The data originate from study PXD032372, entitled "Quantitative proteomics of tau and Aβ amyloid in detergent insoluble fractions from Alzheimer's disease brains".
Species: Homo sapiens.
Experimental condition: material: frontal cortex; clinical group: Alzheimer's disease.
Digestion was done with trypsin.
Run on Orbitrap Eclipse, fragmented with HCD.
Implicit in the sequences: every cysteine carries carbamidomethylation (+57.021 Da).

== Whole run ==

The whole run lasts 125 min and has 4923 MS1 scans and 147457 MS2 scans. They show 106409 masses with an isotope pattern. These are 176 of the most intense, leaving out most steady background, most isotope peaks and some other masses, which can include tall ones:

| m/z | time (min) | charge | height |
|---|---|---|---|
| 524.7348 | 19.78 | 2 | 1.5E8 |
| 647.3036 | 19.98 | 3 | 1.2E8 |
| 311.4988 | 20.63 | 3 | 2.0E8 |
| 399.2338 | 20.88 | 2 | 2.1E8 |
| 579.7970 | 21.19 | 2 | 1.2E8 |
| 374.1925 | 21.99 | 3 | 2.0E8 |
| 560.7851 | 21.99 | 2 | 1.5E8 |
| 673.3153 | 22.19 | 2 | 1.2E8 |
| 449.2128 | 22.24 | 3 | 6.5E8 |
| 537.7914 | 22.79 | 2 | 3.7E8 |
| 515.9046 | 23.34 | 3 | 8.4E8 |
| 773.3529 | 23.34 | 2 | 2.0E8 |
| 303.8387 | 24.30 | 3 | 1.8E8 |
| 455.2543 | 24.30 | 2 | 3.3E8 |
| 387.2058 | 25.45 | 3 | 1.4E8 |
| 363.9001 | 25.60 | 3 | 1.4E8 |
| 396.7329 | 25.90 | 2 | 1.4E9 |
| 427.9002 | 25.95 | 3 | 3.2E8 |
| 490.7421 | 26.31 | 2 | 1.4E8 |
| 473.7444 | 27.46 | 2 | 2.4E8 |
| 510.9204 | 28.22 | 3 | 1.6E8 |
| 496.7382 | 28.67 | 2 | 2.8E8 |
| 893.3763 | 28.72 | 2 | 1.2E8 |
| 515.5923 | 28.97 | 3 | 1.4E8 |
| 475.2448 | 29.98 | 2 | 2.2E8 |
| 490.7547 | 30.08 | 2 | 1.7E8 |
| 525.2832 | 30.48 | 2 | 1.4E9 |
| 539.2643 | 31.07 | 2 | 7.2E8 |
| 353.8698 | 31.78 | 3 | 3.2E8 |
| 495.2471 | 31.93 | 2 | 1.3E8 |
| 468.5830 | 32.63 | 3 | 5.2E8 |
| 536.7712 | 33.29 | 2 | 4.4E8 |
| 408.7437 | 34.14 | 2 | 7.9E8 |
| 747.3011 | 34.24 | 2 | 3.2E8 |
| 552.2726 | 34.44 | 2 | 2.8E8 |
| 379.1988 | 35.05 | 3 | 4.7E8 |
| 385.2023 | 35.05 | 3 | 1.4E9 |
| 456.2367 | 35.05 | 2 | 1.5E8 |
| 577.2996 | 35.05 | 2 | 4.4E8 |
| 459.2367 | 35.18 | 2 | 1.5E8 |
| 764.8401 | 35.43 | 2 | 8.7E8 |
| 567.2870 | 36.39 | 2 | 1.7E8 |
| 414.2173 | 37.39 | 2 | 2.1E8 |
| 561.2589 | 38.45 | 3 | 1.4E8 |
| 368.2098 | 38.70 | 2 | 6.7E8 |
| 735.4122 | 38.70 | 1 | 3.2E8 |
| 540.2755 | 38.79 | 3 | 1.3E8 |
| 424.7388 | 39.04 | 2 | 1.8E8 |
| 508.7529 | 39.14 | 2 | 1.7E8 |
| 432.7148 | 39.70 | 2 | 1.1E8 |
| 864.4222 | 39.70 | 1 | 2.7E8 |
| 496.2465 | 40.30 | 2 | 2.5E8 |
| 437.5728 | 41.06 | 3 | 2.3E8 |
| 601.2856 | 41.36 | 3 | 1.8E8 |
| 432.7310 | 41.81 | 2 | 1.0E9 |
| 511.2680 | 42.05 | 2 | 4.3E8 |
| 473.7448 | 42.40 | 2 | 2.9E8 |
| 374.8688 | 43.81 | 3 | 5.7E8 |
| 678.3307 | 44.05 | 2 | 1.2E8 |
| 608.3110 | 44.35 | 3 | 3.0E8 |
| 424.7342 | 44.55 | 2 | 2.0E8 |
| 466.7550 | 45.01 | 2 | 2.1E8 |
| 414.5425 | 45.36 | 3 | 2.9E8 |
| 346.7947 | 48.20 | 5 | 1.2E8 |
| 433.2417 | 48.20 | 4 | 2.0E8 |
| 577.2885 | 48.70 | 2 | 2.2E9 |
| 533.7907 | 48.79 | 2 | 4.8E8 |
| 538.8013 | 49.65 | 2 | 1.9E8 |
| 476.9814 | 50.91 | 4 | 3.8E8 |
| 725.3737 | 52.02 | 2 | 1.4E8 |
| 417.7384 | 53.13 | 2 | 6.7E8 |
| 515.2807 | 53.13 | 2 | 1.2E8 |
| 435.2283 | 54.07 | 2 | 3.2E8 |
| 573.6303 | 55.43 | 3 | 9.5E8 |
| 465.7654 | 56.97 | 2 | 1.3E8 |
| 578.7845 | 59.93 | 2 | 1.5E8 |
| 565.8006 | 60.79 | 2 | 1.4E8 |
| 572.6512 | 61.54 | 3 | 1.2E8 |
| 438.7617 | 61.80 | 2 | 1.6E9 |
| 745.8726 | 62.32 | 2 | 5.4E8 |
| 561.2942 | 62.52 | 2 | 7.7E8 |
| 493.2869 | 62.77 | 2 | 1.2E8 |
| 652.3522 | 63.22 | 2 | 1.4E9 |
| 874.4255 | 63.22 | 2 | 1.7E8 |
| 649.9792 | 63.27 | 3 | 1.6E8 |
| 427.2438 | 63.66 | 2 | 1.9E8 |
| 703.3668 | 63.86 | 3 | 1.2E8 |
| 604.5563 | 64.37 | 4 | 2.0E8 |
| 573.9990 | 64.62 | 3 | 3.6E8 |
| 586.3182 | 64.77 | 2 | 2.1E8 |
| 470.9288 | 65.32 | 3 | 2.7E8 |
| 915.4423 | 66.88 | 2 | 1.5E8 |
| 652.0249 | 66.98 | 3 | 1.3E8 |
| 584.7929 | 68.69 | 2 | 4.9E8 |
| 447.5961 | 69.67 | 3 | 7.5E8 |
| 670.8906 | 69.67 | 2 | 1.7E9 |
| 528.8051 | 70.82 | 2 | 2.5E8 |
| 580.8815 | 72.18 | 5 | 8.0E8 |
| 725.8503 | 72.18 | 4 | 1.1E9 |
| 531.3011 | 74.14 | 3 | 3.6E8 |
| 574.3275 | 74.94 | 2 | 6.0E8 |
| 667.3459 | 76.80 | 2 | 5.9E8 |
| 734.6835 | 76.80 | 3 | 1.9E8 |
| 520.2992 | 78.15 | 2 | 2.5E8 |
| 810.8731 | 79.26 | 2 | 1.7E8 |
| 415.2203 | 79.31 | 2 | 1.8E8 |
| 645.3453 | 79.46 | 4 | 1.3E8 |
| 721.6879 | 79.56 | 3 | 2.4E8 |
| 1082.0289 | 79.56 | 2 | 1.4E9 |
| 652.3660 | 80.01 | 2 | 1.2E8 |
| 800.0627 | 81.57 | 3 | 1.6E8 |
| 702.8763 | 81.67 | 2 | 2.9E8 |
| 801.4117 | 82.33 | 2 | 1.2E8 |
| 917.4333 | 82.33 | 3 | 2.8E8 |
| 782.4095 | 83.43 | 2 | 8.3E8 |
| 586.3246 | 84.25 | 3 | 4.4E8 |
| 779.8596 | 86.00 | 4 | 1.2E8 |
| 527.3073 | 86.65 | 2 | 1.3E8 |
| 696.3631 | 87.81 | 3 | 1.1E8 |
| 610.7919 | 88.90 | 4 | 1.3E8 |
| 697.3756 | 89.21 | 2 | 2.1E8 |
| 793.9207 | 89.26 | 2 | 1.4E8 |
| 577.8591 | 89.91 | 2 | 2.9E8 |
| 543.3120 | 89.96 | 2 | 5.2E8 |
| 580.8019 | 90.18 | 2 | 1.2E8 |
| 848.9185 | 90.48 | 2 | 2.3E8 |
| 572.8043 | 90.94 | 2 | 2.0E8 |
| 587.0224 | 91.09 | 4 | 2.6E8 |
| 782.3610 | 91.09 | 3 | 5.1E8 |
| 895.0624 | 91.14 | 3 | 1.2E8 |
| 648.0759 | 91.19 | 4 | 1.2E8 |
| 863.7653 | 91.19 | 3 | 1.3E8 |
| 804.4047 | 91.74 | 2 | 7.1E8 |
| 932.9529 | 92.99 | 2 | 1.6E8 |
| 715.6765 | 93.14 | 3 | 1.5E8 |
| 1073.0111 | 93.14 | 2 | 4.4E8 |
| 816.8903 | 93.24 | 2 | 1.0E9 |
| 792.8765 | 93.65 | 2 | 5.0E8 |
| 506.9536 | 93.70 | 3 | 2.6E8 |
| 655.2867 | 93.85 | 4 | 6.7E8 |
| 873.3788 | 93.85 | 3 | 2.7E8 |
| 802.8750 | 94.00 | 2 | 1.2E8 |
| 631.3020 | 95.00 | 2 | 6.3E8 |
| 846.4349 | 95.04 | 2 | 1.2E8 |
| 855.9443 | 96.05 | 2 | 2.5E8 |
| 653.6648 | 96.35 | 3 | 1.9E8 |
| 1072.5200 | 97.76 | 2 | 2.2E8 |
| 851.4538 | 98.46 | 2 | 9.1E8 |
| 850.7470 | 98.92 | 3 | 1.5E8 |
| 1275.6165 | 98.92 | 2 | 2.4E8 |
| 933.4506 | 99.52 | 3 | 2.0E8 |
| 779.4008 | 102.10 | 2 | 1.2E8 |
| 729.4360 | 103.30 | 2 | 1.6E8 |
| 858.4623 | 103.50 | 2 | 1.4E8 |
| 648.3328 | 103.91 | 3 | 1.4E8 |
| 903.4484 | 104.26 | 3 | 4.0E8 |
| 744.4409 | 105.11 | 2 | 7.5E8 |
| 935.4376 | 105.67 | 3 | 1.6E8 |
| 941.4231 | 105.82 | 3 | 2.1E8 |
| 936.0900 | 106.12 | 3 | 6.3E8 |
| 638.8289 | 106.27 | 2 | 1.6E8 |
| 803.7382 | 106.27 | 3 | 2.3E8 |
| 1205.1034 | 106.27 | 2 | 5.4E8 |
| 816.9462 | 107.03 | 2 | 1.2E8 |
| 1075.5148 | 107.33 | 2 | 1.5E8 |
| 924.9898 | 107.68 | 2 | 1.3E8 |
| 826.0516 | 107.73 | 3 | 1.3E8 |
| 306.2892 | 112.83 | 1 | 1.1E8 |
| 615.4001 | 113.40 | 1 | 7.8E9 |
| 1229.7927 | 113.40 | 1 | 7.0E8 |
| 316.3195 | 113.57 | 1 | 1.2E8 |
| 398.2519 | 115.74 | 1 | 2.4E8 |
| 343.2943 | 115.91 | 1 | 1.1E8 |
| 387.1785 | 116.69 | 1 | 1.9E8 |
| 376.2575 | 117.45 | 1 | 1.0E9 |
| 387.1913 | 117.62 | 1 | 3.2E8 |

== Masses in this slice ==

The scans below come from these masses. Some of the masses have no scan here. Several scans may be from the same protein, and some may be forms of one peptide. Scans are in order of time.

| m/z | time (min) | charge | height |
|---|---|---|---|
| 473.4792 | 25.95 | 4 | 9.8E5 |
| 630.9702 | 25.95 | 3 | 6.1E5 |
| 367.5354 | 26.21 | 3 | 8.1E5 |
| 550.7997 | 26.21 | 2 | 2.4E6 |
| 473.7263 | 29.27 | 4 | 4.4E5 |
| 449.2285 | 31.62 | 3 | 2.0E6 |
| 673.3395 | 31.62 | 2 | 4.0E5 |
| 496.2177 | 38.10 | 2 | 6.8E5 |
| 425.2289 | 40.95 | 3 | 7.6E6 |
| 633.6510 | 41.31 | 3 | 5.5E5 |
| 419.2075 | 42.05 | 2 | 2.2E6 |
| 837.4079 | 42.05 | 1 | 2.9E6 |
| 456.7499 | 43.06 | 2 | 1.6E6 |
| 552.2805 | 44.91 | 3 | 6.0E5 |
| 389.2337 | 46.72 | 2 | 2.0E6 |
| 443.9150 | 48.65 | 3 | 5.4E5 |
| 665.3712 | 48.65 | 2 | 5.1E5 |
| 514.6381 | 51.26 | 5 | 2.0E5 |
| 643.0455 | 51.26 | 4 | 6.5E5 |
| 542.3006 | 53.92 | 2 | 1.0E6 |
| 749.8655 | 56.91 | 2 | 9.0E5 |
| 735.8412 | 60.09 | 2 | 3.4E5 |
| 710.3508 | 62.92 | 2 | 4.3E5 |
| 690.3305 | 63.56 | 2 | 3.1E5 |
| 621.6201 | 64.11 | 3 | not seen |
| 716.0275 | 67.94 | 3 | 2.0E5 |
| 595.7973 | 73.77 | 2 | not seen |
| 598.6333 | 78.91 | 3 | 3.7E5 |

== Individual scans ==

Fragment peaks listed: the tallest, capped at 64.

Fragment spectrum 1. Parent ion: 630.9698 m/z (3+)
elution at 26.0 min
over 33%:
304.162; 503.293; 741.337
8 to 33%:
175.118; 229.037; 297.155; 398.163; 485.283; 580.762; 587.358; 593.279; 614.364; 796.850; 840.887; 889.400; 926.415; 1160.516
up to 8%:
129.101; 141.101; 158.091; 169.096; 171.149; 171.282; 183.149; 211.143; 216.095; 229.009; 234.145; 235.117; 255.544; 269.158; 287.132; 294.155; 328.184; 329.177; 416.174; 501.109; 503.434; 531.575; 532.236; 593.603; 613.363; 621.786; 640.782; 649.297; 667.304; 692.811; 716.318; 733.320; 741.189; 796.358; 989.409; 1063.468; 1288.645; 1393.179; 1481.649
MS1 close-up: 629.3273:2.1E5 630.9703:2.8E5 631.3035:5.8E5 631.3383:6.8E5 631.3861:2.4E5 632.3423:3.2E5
Peptide call: LPAQPSHPHCVNNTYR - very strong
Fragment ions: 141.101 is int PA-28, 158.091 is y1-17, 169.096 is int PA, 175.118 is y1, 183.149 is a2, 211.143 is b2, 216.095 is int NT, 235.117 is int HP, 297.155 is int PAQ, 532.236 is y8(2+), 580.762 is y9(2+), 593.279 is y15(3+), 640.782 is y10-17(2+), 649.297 is y10(2+), 667.304 is y5, 692.811 is y11(2+), 741.337 is y12(2+), 796.358 is y13-18(2+), 796.850 is y13-17(2+), 840.887 is y14(2+), 889.400 is y15(2+), 926.415 is y7, 1063.468 is y8, 1160.516 is y9, 1481.649 is y12

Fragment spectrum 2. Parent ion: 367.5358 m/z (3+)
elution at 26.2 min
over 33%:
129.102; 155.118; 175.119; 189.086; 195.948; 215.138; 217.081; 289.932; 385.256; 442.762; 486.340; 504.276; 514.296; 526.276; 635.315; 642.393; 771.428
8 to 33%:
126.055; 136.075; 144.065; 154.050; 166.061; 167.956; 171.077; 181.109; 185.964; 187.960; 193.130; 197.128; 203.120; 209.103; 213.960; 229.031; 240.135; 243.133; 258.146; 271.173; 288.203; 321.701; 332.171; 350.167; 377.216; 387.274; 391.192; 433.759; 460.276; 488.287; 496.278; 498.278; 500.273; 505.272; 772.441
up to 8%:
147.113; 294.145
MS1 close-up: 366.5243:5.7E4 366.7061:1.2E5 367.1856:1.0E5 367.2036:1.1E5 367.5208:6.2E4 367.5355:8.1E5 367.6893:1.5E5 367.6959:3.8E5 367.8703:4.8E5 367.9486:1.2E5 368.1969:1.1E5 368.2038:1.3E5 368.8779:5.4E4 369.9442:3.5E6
Peptide call: SELEKEPLR - very strong
Fragment ions: 175.119 is y1, 189.086 is a2, 193.130 is y3(2+), 215.138 is int EL-28, 217.081 is b2, 240.135 is int EK-18, 243.133 is int EL, 258.146 is int EK, 271.173 is y2-17, 288.203 is y2, 321.701 is y5(2+), 350.167 is b6-17(2+), 377.216 is y6-18(2+), 385.256 is y3, 433.759 is y7-18(2+), 442.762 is y7(2+), 498.278 is y8-18(2+), 500.273 is int ELEK, 514.296 is y4, 642.393 is y5, 771.428 is y6

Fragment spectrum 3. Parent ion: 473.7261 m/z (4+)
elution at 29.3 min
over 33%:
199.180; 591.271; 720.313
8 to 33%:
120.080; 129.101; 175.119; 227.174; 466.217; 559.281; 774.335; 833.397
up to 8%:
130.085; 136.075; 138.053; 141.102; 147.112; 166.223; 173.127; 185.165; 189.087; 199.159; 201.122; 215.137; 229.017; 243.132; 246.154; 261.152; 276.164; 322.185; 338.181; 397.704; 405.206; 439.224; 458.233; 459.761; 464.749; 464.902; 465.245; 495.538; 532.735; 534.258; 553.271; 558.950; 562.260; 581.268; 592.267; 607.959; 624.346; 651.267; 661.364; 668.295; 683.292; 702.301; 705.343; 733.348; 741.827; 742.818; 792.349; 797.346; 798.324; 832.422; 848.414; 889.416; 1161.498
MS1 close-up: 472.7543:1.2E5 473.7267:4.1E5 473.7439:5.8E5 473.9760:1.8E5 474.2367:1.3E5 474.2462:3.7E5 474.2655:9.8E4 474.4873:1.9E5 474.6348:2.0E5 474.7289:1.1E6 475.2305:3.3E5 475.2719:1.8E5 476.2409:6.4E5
Relative to scan 1, the neutral mass is about 0.99 Da heavier. Recurring here: that scan's y1. Shifted by that mass, divided by the ion's charge: that scan's y5 to 668.295, y8(2+) to 532.735, y9 to 1161.498, y9(2+) to 581.268, y12(2+) to 741.827.
Peptide call: LPAQPSHPHCVN[Deamidated]NTYR - strong / LPAQPSHPHCVNN[Deamidated]TYR - very weak
Same sequence; the site is what is uncertain.
Fragment ions (best match): 136.075 is Y immonium, 175.119 is y1, 338.181 is y2, 439.224 is y3, 532.735 is y8(2+), 553.271 is y4, 581.268 is y9(2+), 651.267 is y5-17, 668.295 is y5, 741.827 is y12(2+), 797.346 is y13-17(2+), 1161.498 is y9

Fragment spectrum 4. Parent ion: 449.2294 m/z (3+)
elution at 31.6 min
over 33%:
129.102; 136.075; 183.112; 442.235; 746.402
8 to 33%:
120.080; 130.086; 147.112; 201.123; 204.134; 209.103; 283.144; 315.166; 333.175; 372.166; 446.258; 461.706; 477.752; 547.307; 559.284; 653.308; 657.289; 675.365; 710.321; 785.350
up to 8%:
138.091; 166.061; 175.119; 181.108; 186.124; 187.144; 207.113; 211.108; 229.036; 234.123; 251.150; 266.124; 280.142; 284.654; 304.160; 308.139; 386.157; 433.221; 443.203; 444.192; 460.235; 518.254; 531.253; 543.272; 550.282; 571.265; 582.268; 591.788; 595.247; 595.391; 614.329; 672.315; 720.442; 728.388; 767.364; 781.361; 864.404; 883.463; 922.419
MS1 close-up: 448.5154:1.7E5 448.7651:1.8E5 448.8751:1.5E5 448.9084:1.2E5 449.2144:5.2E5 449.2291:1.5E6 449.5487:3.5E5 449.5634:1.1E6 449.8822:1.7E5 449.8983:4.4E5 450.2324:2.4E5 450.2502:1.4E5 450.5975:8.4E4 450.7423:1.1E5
Peptide call: EVYAHAGATLEGK - very strong
Fragment ions: 129.102 is y1-18, 130.086 is y1-17, 136.075 is Y immonium, 147.112 is y1, 181.108 is int AH-28, 186.124 is y2-18, 201.123 is a2, 204.134 is y2, 209.103 is int AH, 211.108 is b2-18, 266.124 is int HAG, 280.142 is int AHA, 315.166 is y3-18, 333.175 is y3, 372.166 is int YAH, 442.235 is y9(2+), 443.203 is int YAHA, 446.258 is y4, 477.752 is y10(2+), 547.307 is y5, 550.282 is y11-18(2+), 559.284 is y11(2+), 582.268 is b5-18, 653.308 is b6-18, 675.365 is y7, 710.321 is b7-18, 728.388 is y8-18, 746.402 is y8, 781.361 is b8-18, 883.463 is y9

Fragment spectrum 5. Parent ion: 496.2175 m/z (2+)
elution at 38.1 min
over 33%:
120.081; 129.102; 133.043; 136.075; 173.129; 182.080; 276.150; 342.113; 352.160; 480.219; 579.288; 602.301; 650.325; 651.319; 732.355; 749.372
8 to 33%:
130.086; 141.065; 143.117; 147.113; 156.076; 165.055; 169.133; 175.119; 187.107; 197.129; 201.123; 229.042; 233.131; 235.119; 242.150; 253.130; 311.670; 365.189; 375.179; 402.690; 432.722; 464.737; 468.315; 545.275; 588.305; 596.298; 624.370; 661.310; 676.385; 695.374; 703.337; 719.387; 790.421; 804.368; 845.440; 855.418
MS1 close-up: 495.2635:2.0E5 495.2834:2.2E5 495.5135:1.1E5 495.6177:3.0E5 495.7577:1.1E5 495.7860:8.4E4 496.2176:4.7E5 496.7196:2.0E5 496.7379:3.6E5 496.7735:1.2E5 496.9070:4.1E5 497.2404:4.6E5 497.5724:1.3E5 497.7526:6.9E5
Peptide call: DVHQVACY - very strong
Fragment ions: 133.043 is C(cam) immonium, 136.075 is Y immonium, 182.080 is y1, 187.107 is a2, 342.113 is y2, 352.160 is b3, 480.219 is b4, 579.288 is b5, 650.325 is b6

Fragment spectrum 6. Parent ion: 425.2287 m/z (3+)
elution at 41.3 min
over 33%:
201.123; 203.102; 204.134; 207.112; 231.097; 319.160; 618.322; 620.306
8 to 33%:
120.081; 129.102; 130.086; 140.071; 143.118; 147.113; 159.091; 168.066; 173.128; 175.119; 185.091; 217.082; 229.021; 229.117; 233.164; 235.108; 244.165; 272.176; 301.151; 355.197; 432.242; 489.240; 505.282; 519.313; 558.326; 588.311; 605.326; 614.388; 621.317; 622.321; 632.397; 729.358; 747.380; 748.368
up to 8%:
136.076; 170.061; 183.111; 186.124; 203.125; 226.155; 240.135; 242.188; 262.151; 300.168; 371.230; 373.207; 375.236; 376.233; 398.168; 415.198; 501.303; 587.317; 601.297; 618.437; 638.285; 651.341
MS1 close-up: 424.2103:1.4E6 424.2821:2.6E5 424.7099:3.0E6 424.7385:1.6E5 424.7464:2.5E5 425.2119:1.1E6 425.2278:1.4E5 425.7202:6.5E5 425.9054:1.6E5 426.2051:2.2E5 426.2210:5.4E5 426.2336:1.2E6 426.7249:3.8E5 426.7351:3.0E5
Peptide call: not identified

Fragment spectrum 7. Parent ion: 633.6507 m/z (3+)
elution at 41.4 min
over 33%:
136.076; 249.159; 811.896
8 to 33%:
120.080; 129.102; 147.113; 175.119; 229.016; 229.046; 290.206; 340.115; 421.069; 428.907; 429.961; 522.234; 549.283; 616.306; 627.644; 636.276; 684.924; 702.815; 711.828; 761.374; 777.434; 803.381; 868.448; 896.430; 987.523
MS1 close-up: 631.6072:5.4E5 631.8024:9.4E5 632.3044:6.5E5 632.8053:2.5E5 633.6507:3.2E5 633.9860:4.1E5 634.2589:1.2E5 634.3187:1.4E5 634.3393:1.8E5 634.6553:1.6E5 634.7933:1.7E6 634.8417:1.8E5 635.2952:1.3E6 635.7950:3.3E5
Peptide call: YLTDRKPEFINCQSK - very strong
Fragment ions: 120.080 is F immonium, 129.102 is y1-18, 136.076 is Y immonium, 147.113 is y1, 249.159 is a2, 522.234 is y4, 627.644 is precursor-18(3+), 636.276 is y5, 761.374 is y12(2+), 777.434 is b6, 803.381 is y13-17(2+), 811.896 is y13(2+), 868.448 is y14(2+), 896.430 is y7

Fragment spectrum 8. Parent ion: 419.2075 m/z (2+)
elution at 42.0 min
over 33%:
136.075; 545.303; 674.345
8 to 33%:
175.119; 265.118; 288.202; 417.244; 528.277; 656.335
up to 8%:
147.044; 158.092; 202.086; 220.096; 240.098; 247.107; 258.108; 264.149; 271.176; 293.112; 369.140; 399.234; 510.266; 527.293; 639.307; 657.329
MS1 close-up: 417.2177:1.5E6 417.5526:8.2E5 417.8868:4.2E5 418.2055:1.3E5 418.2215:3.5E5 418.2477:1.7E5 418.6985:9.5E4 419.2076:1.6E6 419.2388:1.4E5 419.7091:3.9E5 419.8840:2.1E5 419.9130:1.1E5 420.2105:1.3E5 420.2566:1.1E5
Peptide call: YEAGEIR - very strong
Fragment ions: 136.075 is Y immonium, 158.092 is y1-17, 175.119 is y1, 240.098 is int EAG-18, 258.108 is int EAG, 264.149 is y5-18(2+), 265.118 is a2, 271.176 is y2-17, 288.202 is y2, 293.112 is b2, 399.234 is y3-18, 417.244 is y3, 527.293 is y5-18, 528.277 is y5-17, 545.303 is y5, 656.335 is y6-18, 674.345 is y6

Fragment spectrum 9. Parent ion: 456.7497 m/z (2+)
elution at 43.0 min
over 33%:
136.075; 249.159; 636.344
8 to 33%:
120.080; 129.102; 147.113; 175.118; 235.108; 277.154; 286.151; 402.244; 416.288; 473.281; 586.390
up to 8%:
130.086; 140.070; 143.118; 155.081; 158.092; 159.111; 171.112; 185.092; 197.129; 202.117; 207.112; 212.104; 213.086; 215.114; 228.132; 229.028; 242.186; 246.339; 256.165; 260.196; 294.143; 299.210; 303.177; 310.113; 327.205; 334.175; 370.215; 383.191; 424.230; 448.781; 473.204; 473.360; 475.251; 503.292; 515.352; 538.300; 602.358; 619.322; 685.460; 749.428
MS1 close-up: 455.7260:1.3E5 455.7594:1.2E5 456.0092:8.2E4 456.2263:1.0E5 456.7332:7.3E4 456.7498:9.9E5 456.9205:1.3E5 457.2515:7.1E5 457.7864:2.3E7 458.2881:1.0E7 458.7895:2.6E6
Peptide call: YIYAVAGR - very strong
Fragment ions: 136.075 is Y immonium, 143.118 is int AV-28, 158.092 is y1-17, 171.112 is int AV, 175.118 is y1, 207.112 is int YA-28, 215.114 is y2-17, 228.132 is int VAG, 235.108 is int YA, 249.159 is a2, 277.154 is b2, 286.151 is y3-17, 303.177 is y3, 334.175 is int YAV, 402.244 is y4, 473.281 is y5, 619.322 is y6-17, 636.344 is y6, 749.428 is y7

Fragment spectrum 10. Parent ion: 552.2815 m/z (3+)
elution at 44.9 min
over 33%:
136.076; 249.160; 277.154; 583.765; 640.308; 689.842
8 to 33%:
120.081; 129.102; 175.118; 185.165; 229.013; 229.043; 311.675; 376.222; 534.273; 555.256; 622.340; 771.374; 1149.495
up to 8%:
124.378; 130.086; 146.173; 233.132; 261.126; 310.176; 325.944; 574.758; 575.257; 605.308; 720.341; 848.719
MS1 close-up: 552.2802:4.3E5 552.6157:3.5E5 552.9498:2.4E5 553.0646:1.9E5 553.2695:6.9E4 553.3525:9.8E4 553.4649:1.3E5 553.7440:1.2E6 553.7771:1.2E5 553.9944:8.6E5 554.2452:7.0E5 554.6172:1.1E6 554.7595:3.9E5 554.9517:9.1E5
Peptide call: LYVIGGSNNDAGYRR - very strong
Fragment ions: 136.076 is Y immonium, 175.118 is y1, 249.160 is a2, 277.154 is b2, 311.675 is y5(2+), 376.222 is b3, 534.273 is y4-17, 555.256 is y10(2+), 574.758 is y11-18(2+), 575.257 is y11-17(2+), 583.765 is y11(2+), 605.308 is y5-17, 622.340 is y5, 640.308 is y12(2+), 689.842 is y13(2+), 720.341 is y6-17, 771.374 is y14(2+), 1149.495 is y11-17

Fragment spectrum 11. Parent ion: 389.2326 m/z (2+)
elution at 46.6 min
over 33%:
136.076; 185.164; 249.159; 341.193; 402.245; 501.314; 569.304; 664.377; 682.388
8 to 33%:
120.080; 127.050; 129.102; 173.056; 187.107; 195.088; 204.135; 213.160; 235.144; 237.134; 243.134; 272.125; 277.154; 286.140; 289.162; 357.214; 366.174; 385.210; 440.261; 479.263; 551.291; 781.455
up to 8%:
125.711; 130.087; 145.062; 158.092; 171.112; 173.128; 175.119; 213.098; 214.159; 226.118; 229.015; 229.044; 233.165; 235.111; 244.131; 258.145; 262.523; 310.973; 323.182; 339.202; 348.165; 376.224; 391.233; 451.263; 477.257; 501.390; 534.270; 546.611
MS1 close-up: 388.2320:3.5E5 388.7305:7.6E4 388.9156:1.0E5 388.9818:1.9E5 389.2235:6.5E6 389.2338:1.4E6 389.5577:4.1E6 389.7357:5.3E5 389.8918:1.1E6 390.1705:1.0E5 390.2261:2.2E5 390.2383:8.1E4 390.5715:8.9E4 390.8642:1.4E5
Peptide call: IYVLGGR - very strong
Fragment ions: 136.076 is Y immonium, 158.092 is y1-17, 175.119 is y1, 249.159 is a2, 277.154 is b2, 289.162 is y3, 376.224 is b3, 402.245 is y4, 501.314 is y5, 664.377 is y6
Likely co-fragmented peptide: VLGDVIEVHGK (3+, m/z 389.22): 204.135 is y2, 213.160 is b2, 341.193 is y3, 385.210 is b4, 440.261 is y4, 569.304 is y5, 682.388 is y6, 781.455 is y7

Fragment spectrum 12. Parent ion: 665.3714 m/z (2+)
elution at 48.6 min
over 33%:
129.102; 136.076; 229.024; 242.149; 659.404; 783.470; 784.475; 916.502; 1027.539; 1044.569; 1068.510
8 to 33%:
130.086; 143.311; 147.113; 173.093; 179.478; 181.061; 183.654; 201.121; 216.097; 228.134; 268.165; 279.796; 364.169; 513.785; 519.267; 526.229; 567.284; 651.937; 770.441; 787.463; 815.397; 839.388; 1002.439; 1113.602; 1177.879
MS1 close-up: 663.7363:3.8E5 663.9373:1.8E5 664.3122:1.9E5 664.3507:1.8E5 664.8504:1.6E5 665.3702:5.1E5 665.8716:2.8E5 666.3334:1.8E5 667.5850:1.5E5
Peptide call: ATIQEQGTLQIK - very strong
Fragment ions: 129.102 is y1-18, 130.086 is y1-17, 147.113 is y1, 173.093 is b2, 268.165 is b3-18, 513.785 is y9-18(2+), 659.404 is y6, 770.441 is y7-17, 787.463 is y7, 916.502 is y8, 1027.539 is y9-17, 1044.569 is y9

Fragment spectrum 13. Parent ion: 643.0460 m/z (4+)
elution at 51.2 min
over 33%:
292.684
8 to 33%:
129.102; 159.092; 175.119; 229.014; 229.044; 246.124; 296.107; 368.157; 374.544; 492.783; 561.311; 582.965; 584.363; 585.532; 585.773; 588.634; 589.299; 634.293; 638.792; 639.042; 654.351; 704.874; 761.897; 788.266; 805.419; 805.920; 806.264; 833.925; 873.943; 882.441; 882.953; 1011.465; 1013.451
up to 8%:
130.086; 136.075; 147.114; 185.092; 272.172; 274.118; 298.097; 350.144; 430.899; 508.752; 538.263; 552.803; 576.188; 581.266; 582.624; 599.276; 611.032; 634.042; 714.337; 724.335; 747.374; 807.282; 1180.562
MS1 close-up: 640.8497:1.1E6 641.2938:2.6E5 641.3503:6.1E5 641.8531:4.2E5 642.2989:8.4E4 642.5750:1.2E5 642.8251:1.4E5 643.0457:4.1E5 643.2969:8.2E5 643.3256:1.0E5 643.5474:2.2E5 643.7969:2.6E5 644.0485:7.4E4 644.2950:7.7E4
Peptide call: ETHCYDPGSNTWHTLADGPVRR - very strong
Fragment ions: 136.075 is Y immonium, 159.092 is W immonium, 175.119 is y1, 292.684 is y5(2+), 298.097 is int HC, 350.144 is b3-18, 368.157 is b3, 374.544 is y10(3+), 492.783 is y9(2+), 552.803 is y10-17(2+), 561.311 is y10(2+), 576.188 is int HCYD, 584.363 is y5, 588.634 is y16(3+), 638.792 is precursor-17(4+), 639.042 is precursor-17(4+) 13C, 654.351 is y11(2+), 704.874 is y12(2+), 761.897 is y13(2+), 788.266 is b6-18, 805.419 is y14(2+), 805.920 is y14(2+) 13C, 833.925 is y15(2+), 873.943 is y16-17(2+), 882.441 is y16(2+)

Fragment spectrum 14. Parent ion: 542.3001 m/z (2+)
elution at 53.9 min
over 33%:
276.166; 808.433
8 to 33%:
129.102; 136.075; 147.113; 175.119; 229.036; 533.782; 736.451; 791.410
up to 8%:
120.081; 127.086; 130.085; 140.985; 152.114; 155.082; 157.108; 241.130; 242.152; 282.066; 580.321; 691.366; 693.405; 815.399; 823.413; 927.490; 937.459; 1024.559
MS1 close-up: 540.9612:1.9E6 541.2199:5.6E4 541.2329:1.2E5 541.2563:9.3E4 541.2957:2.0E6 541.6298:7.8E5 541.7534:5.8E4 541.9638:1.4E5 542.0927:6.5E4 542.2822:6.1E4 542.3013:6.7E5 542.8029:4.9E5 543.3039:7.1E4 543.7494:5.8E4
Peptide call: RYFILDTR - very strong
Fragment ions: 120.081 is F immonium, 136.075 is Y immonium, 157.108 is y1-18, 175.119 is y1, 276.166 is y2, 533.782 is precursor-17(2+), 580.321 is b4, 693.405 is b5, 791.410 is b6-17, 808.433 is b6, 927.490 is y7

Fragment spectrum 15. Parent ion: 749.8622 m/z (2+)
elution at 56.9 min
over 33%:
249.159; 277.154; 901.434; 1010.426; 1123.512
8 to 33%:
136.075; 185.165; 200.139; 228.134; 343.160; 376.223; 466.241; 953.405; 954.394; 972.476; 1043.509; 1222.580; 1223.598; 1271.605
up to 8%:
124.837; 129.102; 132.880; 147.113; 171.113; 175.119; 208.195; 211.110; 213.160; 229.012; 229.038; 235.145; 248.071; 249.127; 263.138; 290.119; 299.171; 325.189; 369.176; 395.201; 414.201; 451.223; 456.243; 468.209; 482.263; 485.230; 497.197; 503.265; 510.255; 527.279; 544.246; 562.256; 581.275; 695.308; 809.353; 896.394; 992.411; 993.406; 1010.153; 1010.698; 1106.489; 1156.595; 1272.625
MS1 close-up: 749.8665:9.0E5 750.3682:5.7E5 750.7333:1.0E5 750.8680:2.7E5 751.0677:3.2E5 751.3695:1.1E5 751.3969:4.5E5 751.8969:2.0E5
Against scan 10, the neutral mass is about 156.11 Da lighter. Recurring here: scan 10's b2, b3 and y1. Shifted by that mass, divided by the ion's charge: that scan's y12(2+) to 562.256 (y11(2+) here).
Peptide call: LYVIGGSNNDAGYR - strong
Fragment ions: 136.075 is Y immonium, 171.113 is int IG, 175.119 is y1, 185.165 is int VI-28, 213.160 is int VI, 235.145 is int YV-28, 249.159 is a2, 263.138 is int YV, 277.154 is b2, 376.223 is b3, 395.201 is y3, 466.241 is y4, 562.256 is y11(2+), 695.308 is y6, 809.353 is y7, 901.434 is b9-17, 953.405 is y9, 992.411 is y10-18, 993.406 is y10-17, 1010.426 is y10, 1106.489 is y11-17, 1123.512 is y11, 1222.580 is y12
Likely co-fragmented peptide: NLDLAAPTAEEAQR (2+, m/z 749.88): 228.134 is b2, 343.160 is b3, 456.243 is b4, 527.279 is b5, 972.476 is y9, 1043.509 is y10, 1156.595 is y11

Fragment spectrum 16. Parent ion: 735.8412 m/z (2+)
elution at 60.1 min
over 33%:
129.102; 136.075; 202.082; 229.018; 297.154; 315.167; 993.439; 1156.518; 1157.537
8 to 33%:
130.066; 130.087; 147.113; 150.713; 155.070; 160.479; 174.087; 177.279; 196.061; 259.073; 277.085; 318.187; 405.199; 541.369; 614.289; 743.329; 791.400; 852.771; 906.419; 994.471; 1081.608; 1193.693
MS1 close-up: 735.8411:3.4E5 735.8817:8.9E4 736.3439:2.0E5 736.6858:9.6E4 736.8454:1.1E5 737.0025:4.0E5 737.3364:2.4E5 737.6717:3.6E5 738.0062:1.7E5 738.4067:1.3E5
Peptide call: NSLYSDCIIEEK - very strong
Fragment ions: 129.102 is y1-18, 130.087 is y1-17, 136.075 is Y immonium, 147.113 is y1, 174.087 is a2, 202.082 is b2, 297.154 is b3-18, 315.167 is b3, 405.199 is y3, 791.400 is y6, 906.419 is y7, 993.439 is y8, 1156.518 is y9

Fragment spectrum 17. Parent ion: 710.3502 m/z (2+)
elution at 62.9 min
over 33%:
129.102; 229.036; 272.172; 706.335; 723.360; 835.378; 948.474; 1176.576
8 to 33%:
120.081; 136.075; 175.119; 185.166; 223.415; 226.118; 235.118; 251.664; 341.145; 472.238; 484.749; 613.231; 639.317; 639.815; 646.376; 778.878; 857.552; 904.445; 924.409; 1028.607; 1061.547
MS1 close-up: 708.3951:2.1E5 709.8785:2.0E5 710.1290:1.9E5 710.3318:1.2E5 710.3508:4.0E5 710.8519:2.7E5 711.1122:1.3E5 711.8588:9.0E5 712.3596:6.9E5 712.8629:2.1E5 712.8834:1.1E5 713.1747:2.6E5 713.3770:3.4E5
Peptide call: DKDLIESLSEDR - very strong
Fragment ions: 175.119 is y1, 226.118 is b2-18, 341.145 is b3-18, 472.238 is b4, 706.335 is y6, 835.378 is y7, 948.474 is y8, 1061.547 is y9, 1176.576 is y10

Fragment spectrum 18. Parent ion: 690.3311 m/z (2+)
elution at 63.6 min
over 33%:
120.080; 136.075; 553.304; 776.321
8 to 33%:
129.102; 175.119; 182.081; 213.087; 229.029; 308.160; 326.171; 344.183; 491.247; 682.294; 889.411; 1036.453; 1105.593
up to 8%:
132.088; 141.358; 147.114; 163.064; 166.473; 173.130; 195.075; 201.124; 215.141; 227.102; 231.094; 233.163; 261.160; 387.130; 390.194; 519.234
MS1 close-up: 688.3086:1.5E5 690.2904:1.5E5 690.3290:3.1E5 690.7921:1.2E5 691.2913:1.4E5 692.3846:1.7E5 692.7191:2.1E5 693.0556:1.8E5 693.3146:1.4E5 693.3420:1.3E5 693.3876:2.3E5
Peptide call: ETLFIPCENEK - very strong
Fragment ions: 120.080 is F immonium, 129.102 is y1-18, 147.114 is y1, 213.087 is b2-18, 231.094 is b2, 233.163 is int LF-28, 261.160 is int LF, 326.171 is b3-18, 344.183 is b3, 387.130 is int PCE, 390.194 is y3, 491.247 is b4, 519.234 is y4, 776.321 is y6, 889.411 is y7, 1036.453 is y8

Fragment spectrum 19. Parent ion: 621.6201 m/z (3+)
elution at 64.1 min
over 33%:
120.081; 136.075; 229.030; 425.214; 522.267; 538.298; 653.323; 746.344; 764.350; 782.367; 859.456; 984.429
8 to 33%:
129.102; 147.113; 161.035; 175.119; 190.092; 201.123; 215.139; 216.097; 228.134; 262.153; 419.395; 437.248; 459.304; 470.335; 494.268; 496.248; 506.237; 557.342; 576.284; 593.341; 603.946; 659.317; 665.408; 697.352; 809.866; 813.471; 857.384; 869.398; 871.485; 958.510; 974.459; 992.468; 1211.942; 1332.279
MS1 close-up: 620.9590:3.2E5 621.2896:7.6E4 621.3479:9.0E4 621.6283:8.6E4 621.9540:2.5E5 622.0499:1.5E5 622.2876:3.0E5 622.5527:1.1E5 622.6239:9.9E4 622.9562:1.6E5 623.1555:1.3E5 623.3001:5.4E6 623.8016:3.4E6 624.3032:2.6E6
Peptide call: ELDRYSLDSEDLYSR isolated at M+2 - strong
Fragment ions: 136.075 is Y immonium, 175.119 is y1, 201.123 is int SL, 215.139 is a2, 262.153 is y2, 425.214 is y3, 496.248 is b4-18, 538.298 is y4, 653.323 is y5, 659.317 is b5-18, 746.344 is b6-18, 764.350 is b6, 782.367 is y6, 809.866 is y13(2+), 869.398 is y7, 974.459 is b8-18, 984.429 is y8, 992.468 is b8

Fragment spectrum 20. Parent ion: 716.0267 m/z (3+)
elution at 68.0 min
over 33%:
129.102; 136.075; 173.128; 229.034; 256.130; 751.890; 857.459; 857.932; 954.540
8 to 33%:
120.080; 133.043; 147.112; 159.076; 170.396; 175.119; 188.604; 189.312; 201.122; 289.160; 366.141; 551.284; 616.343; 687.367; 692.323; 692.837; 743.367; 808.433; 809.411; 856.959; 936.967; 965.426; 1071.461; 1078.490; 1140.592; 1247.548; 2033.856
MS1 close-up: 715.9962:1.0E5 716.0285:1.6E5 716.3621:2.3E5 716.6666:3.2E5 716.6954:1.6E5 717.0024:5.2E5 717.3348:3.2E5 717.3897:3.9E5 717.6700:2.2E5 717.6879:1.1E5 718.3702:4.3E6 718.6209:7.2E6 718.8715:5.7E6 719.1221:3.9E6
Peptide call: SSVCPLPAGHGEPGIAVLDNR - very strong
Fragment ions: 133.043 is C(cam) immonium, 175.119 is y1, 256.130 is b3-18, 289.160 is y2, 616.343 is y5, 687.367 is y6, 743.367 is y15-17(2+), 751.890 is y15(2+), 808.433 is y16(2+), 856.959 is y17(2+), 936.967 is y18(2+), 954.540 is y9, 1140.592 is y11

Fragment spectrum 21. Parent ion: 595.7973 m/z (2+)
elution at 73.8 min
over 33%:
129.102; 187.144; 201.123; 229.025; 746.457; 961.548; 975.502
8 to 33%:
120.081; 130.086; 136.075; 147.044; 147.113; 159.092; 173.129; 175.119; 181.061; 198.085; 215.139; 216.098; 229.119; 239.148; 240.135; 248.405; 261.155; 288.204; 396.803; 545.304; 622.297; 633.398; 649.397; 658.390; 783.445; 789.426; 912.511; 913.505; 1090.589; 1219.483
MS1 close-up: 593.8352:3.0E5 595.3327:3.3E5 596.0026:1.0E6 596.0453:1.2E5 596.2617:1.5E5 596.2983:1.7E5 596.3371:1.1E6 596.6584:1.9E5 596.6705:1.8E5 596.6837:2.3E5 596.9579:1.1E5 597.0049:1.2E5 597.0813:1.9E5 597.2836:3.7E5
Peptide call: SQWMLEQLR - strong
Fragment ions: 159.092 is W immonium, 175.119 is y1, 198.085 is b2-18, 216.098 is b2, 288.204 is y2, 545.304 is y4, 658.390 is y5, 789.426 is y6, 975.502 is y7

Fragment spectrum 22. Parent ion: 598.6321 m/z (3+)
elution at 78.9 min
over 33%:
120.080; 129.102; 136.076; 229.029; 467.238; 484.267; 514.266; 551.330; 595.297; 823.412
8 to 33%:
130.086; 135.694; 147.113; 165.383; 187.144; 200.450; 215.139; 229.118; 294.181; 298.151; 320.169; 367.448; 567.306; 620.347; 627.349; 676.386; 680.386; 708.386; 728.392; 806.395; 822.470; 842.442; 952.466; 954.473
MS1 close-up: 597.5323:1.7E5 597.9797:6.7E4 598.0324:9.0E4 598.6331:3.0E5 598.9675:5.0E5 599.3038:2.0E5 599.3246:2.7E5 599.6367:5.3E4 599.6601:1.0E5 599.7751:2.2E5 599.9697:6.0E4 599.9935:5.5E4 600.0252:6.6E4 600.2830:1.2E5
Peptide call: RYFQLDENTIGYFK - very strong
Fragment ions: 120.080 is F immonium, 129.102 is y1-18, 130.086 is y1-17, 136.076 is Y immonium, 147.113 is y1, 187.144 is int TI-28, 215.139 is int TI, 229.118 is int LD, 294.181 is y2, 298.151 is b4(2+), 320.169 is b2, 467.238 is b3, 514.266 is y4, 567.306 is a4, 595.297 is b4, 627.349 is y5, 680.386 is a5, 708.386 is b5, 728.392 is y6, 806.395 is b6-17, 823.412 is b6, 842.442 is y7, 952.466 is b7, 954.473 is y8-17

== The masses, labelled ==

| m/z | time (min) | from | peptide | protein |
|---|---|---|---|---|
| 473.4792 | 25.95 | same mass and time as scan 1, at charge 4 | LPAQPSHPHCVNNTYR | KLHL22 |
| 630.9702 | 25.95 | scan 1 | LPAQPSHPHCVNNTYR | KLHL22 |
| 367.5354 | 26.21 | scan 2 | SELEKEPLR | PLEKHA1 |
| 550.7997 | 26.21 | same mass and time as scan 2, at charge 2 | SELEKEPLR | PLEKHA1 |
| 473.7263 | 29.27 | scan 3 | LPAQPSHPHCVN[Deamidated]NTYR (site uncertain) | KLHL22 |
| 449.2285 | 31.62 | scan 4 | EVYAHAGATLEGK | KLHL22 |
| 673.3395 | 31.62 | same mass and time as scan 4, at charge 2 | EVYAHAGATLEGK | KLHL22 |
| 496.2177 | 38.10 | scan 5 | DVHQVACY | KLHL22 |
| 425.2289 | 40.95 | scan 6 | unknown | - |
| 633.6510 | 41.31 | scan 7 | YLTDRKPEFINCQSK | STXBP6 |
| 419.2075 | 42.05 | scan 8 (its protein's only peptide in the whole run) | YEAGEIR | SLCO3A1 (rests on one peptide) |
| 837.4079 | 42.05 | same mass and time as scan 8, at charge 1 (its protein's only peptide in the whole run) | YEAGEIR | SLCO3A1 (rests on one peptide) |
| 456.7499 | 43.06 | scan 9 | YIYAVAGR | KLHL22 |
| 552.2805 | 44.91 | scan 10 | LYVIGGSNNDAGYRR | KLHL22 |
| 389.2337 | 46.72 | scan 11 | IYVLGGR | KLHL22 (or a close relative) |
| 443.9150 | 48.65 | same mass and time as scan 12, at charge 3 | ATIQEQGTLQIK | ROBO2 |
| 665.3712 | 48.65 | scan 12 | ATIQEQGTLQIK | ROBO2 |
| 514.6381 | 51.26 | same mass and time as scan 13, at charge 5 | ETHCYDPGSNTWHTLADGPVRR | KLHL22 |
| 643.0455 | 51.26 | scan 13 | ETHCYDPGSNTWHTLADGPVRR | KLHL22 |
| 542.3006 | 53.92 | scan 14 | RYFILDTR | PLEKHA1 |
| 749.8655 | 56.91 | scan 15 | LYVIGGSNNDAGYR | KLHL22 |
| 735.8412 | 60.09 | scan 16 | NSLYSDCIIEEK | a variant or close relative of SHANK2 |
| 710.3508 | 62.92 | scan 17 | DKDLIESLSEDR | RB1CC1 |
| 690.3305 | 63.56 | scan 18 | ETLFIPCENEK | NGLY1 |
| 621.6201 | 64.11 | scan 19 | ELDRYSLDSEDLYSR isolated at M+2 | SHANK2 |
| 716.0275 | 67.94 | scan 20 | SSVCPLPAGHGEPGIAVLDNR | KLHL22 |
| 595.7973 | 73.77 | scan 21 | SQWMLEQLR | STXBP6 |
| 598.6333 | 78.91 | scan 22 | RYFQLDENTIGYFK | PLEKHA1 |

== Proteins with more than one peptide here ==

- Scans 1, 3, 4, 5, 9, 10, 11, 13, 15 and 20: 9 peptides of Kelch-like protein 22 (KLHL22, Q53GT1). These scans cover residues 13-28, 400-407, 435-447, 462-483, 495-517 and 525-552 of its 634 residues. 1 of the peptides could also come from a close relative.
- Scans 2, 14 and 22: 3 peptides of Pleckstrin homology domain-containing family A member 1 (PLEKHA1, Q9HB21). These scans cover residues 28-35 and 211-233 of its 404 residues.
- Scans 7 and 21: 2 peptides of Syntaxin-binding protein 6 (STXBP6, Q8NFX7). These scans cover residues 78-86 and 133-147 of its 210 residues.
- Scans 16 and 19: 2 peptides of SH3 and multiple ankyrin repeat domains protein 2 (SHANK2, Q9UPX8) or of its close relatives.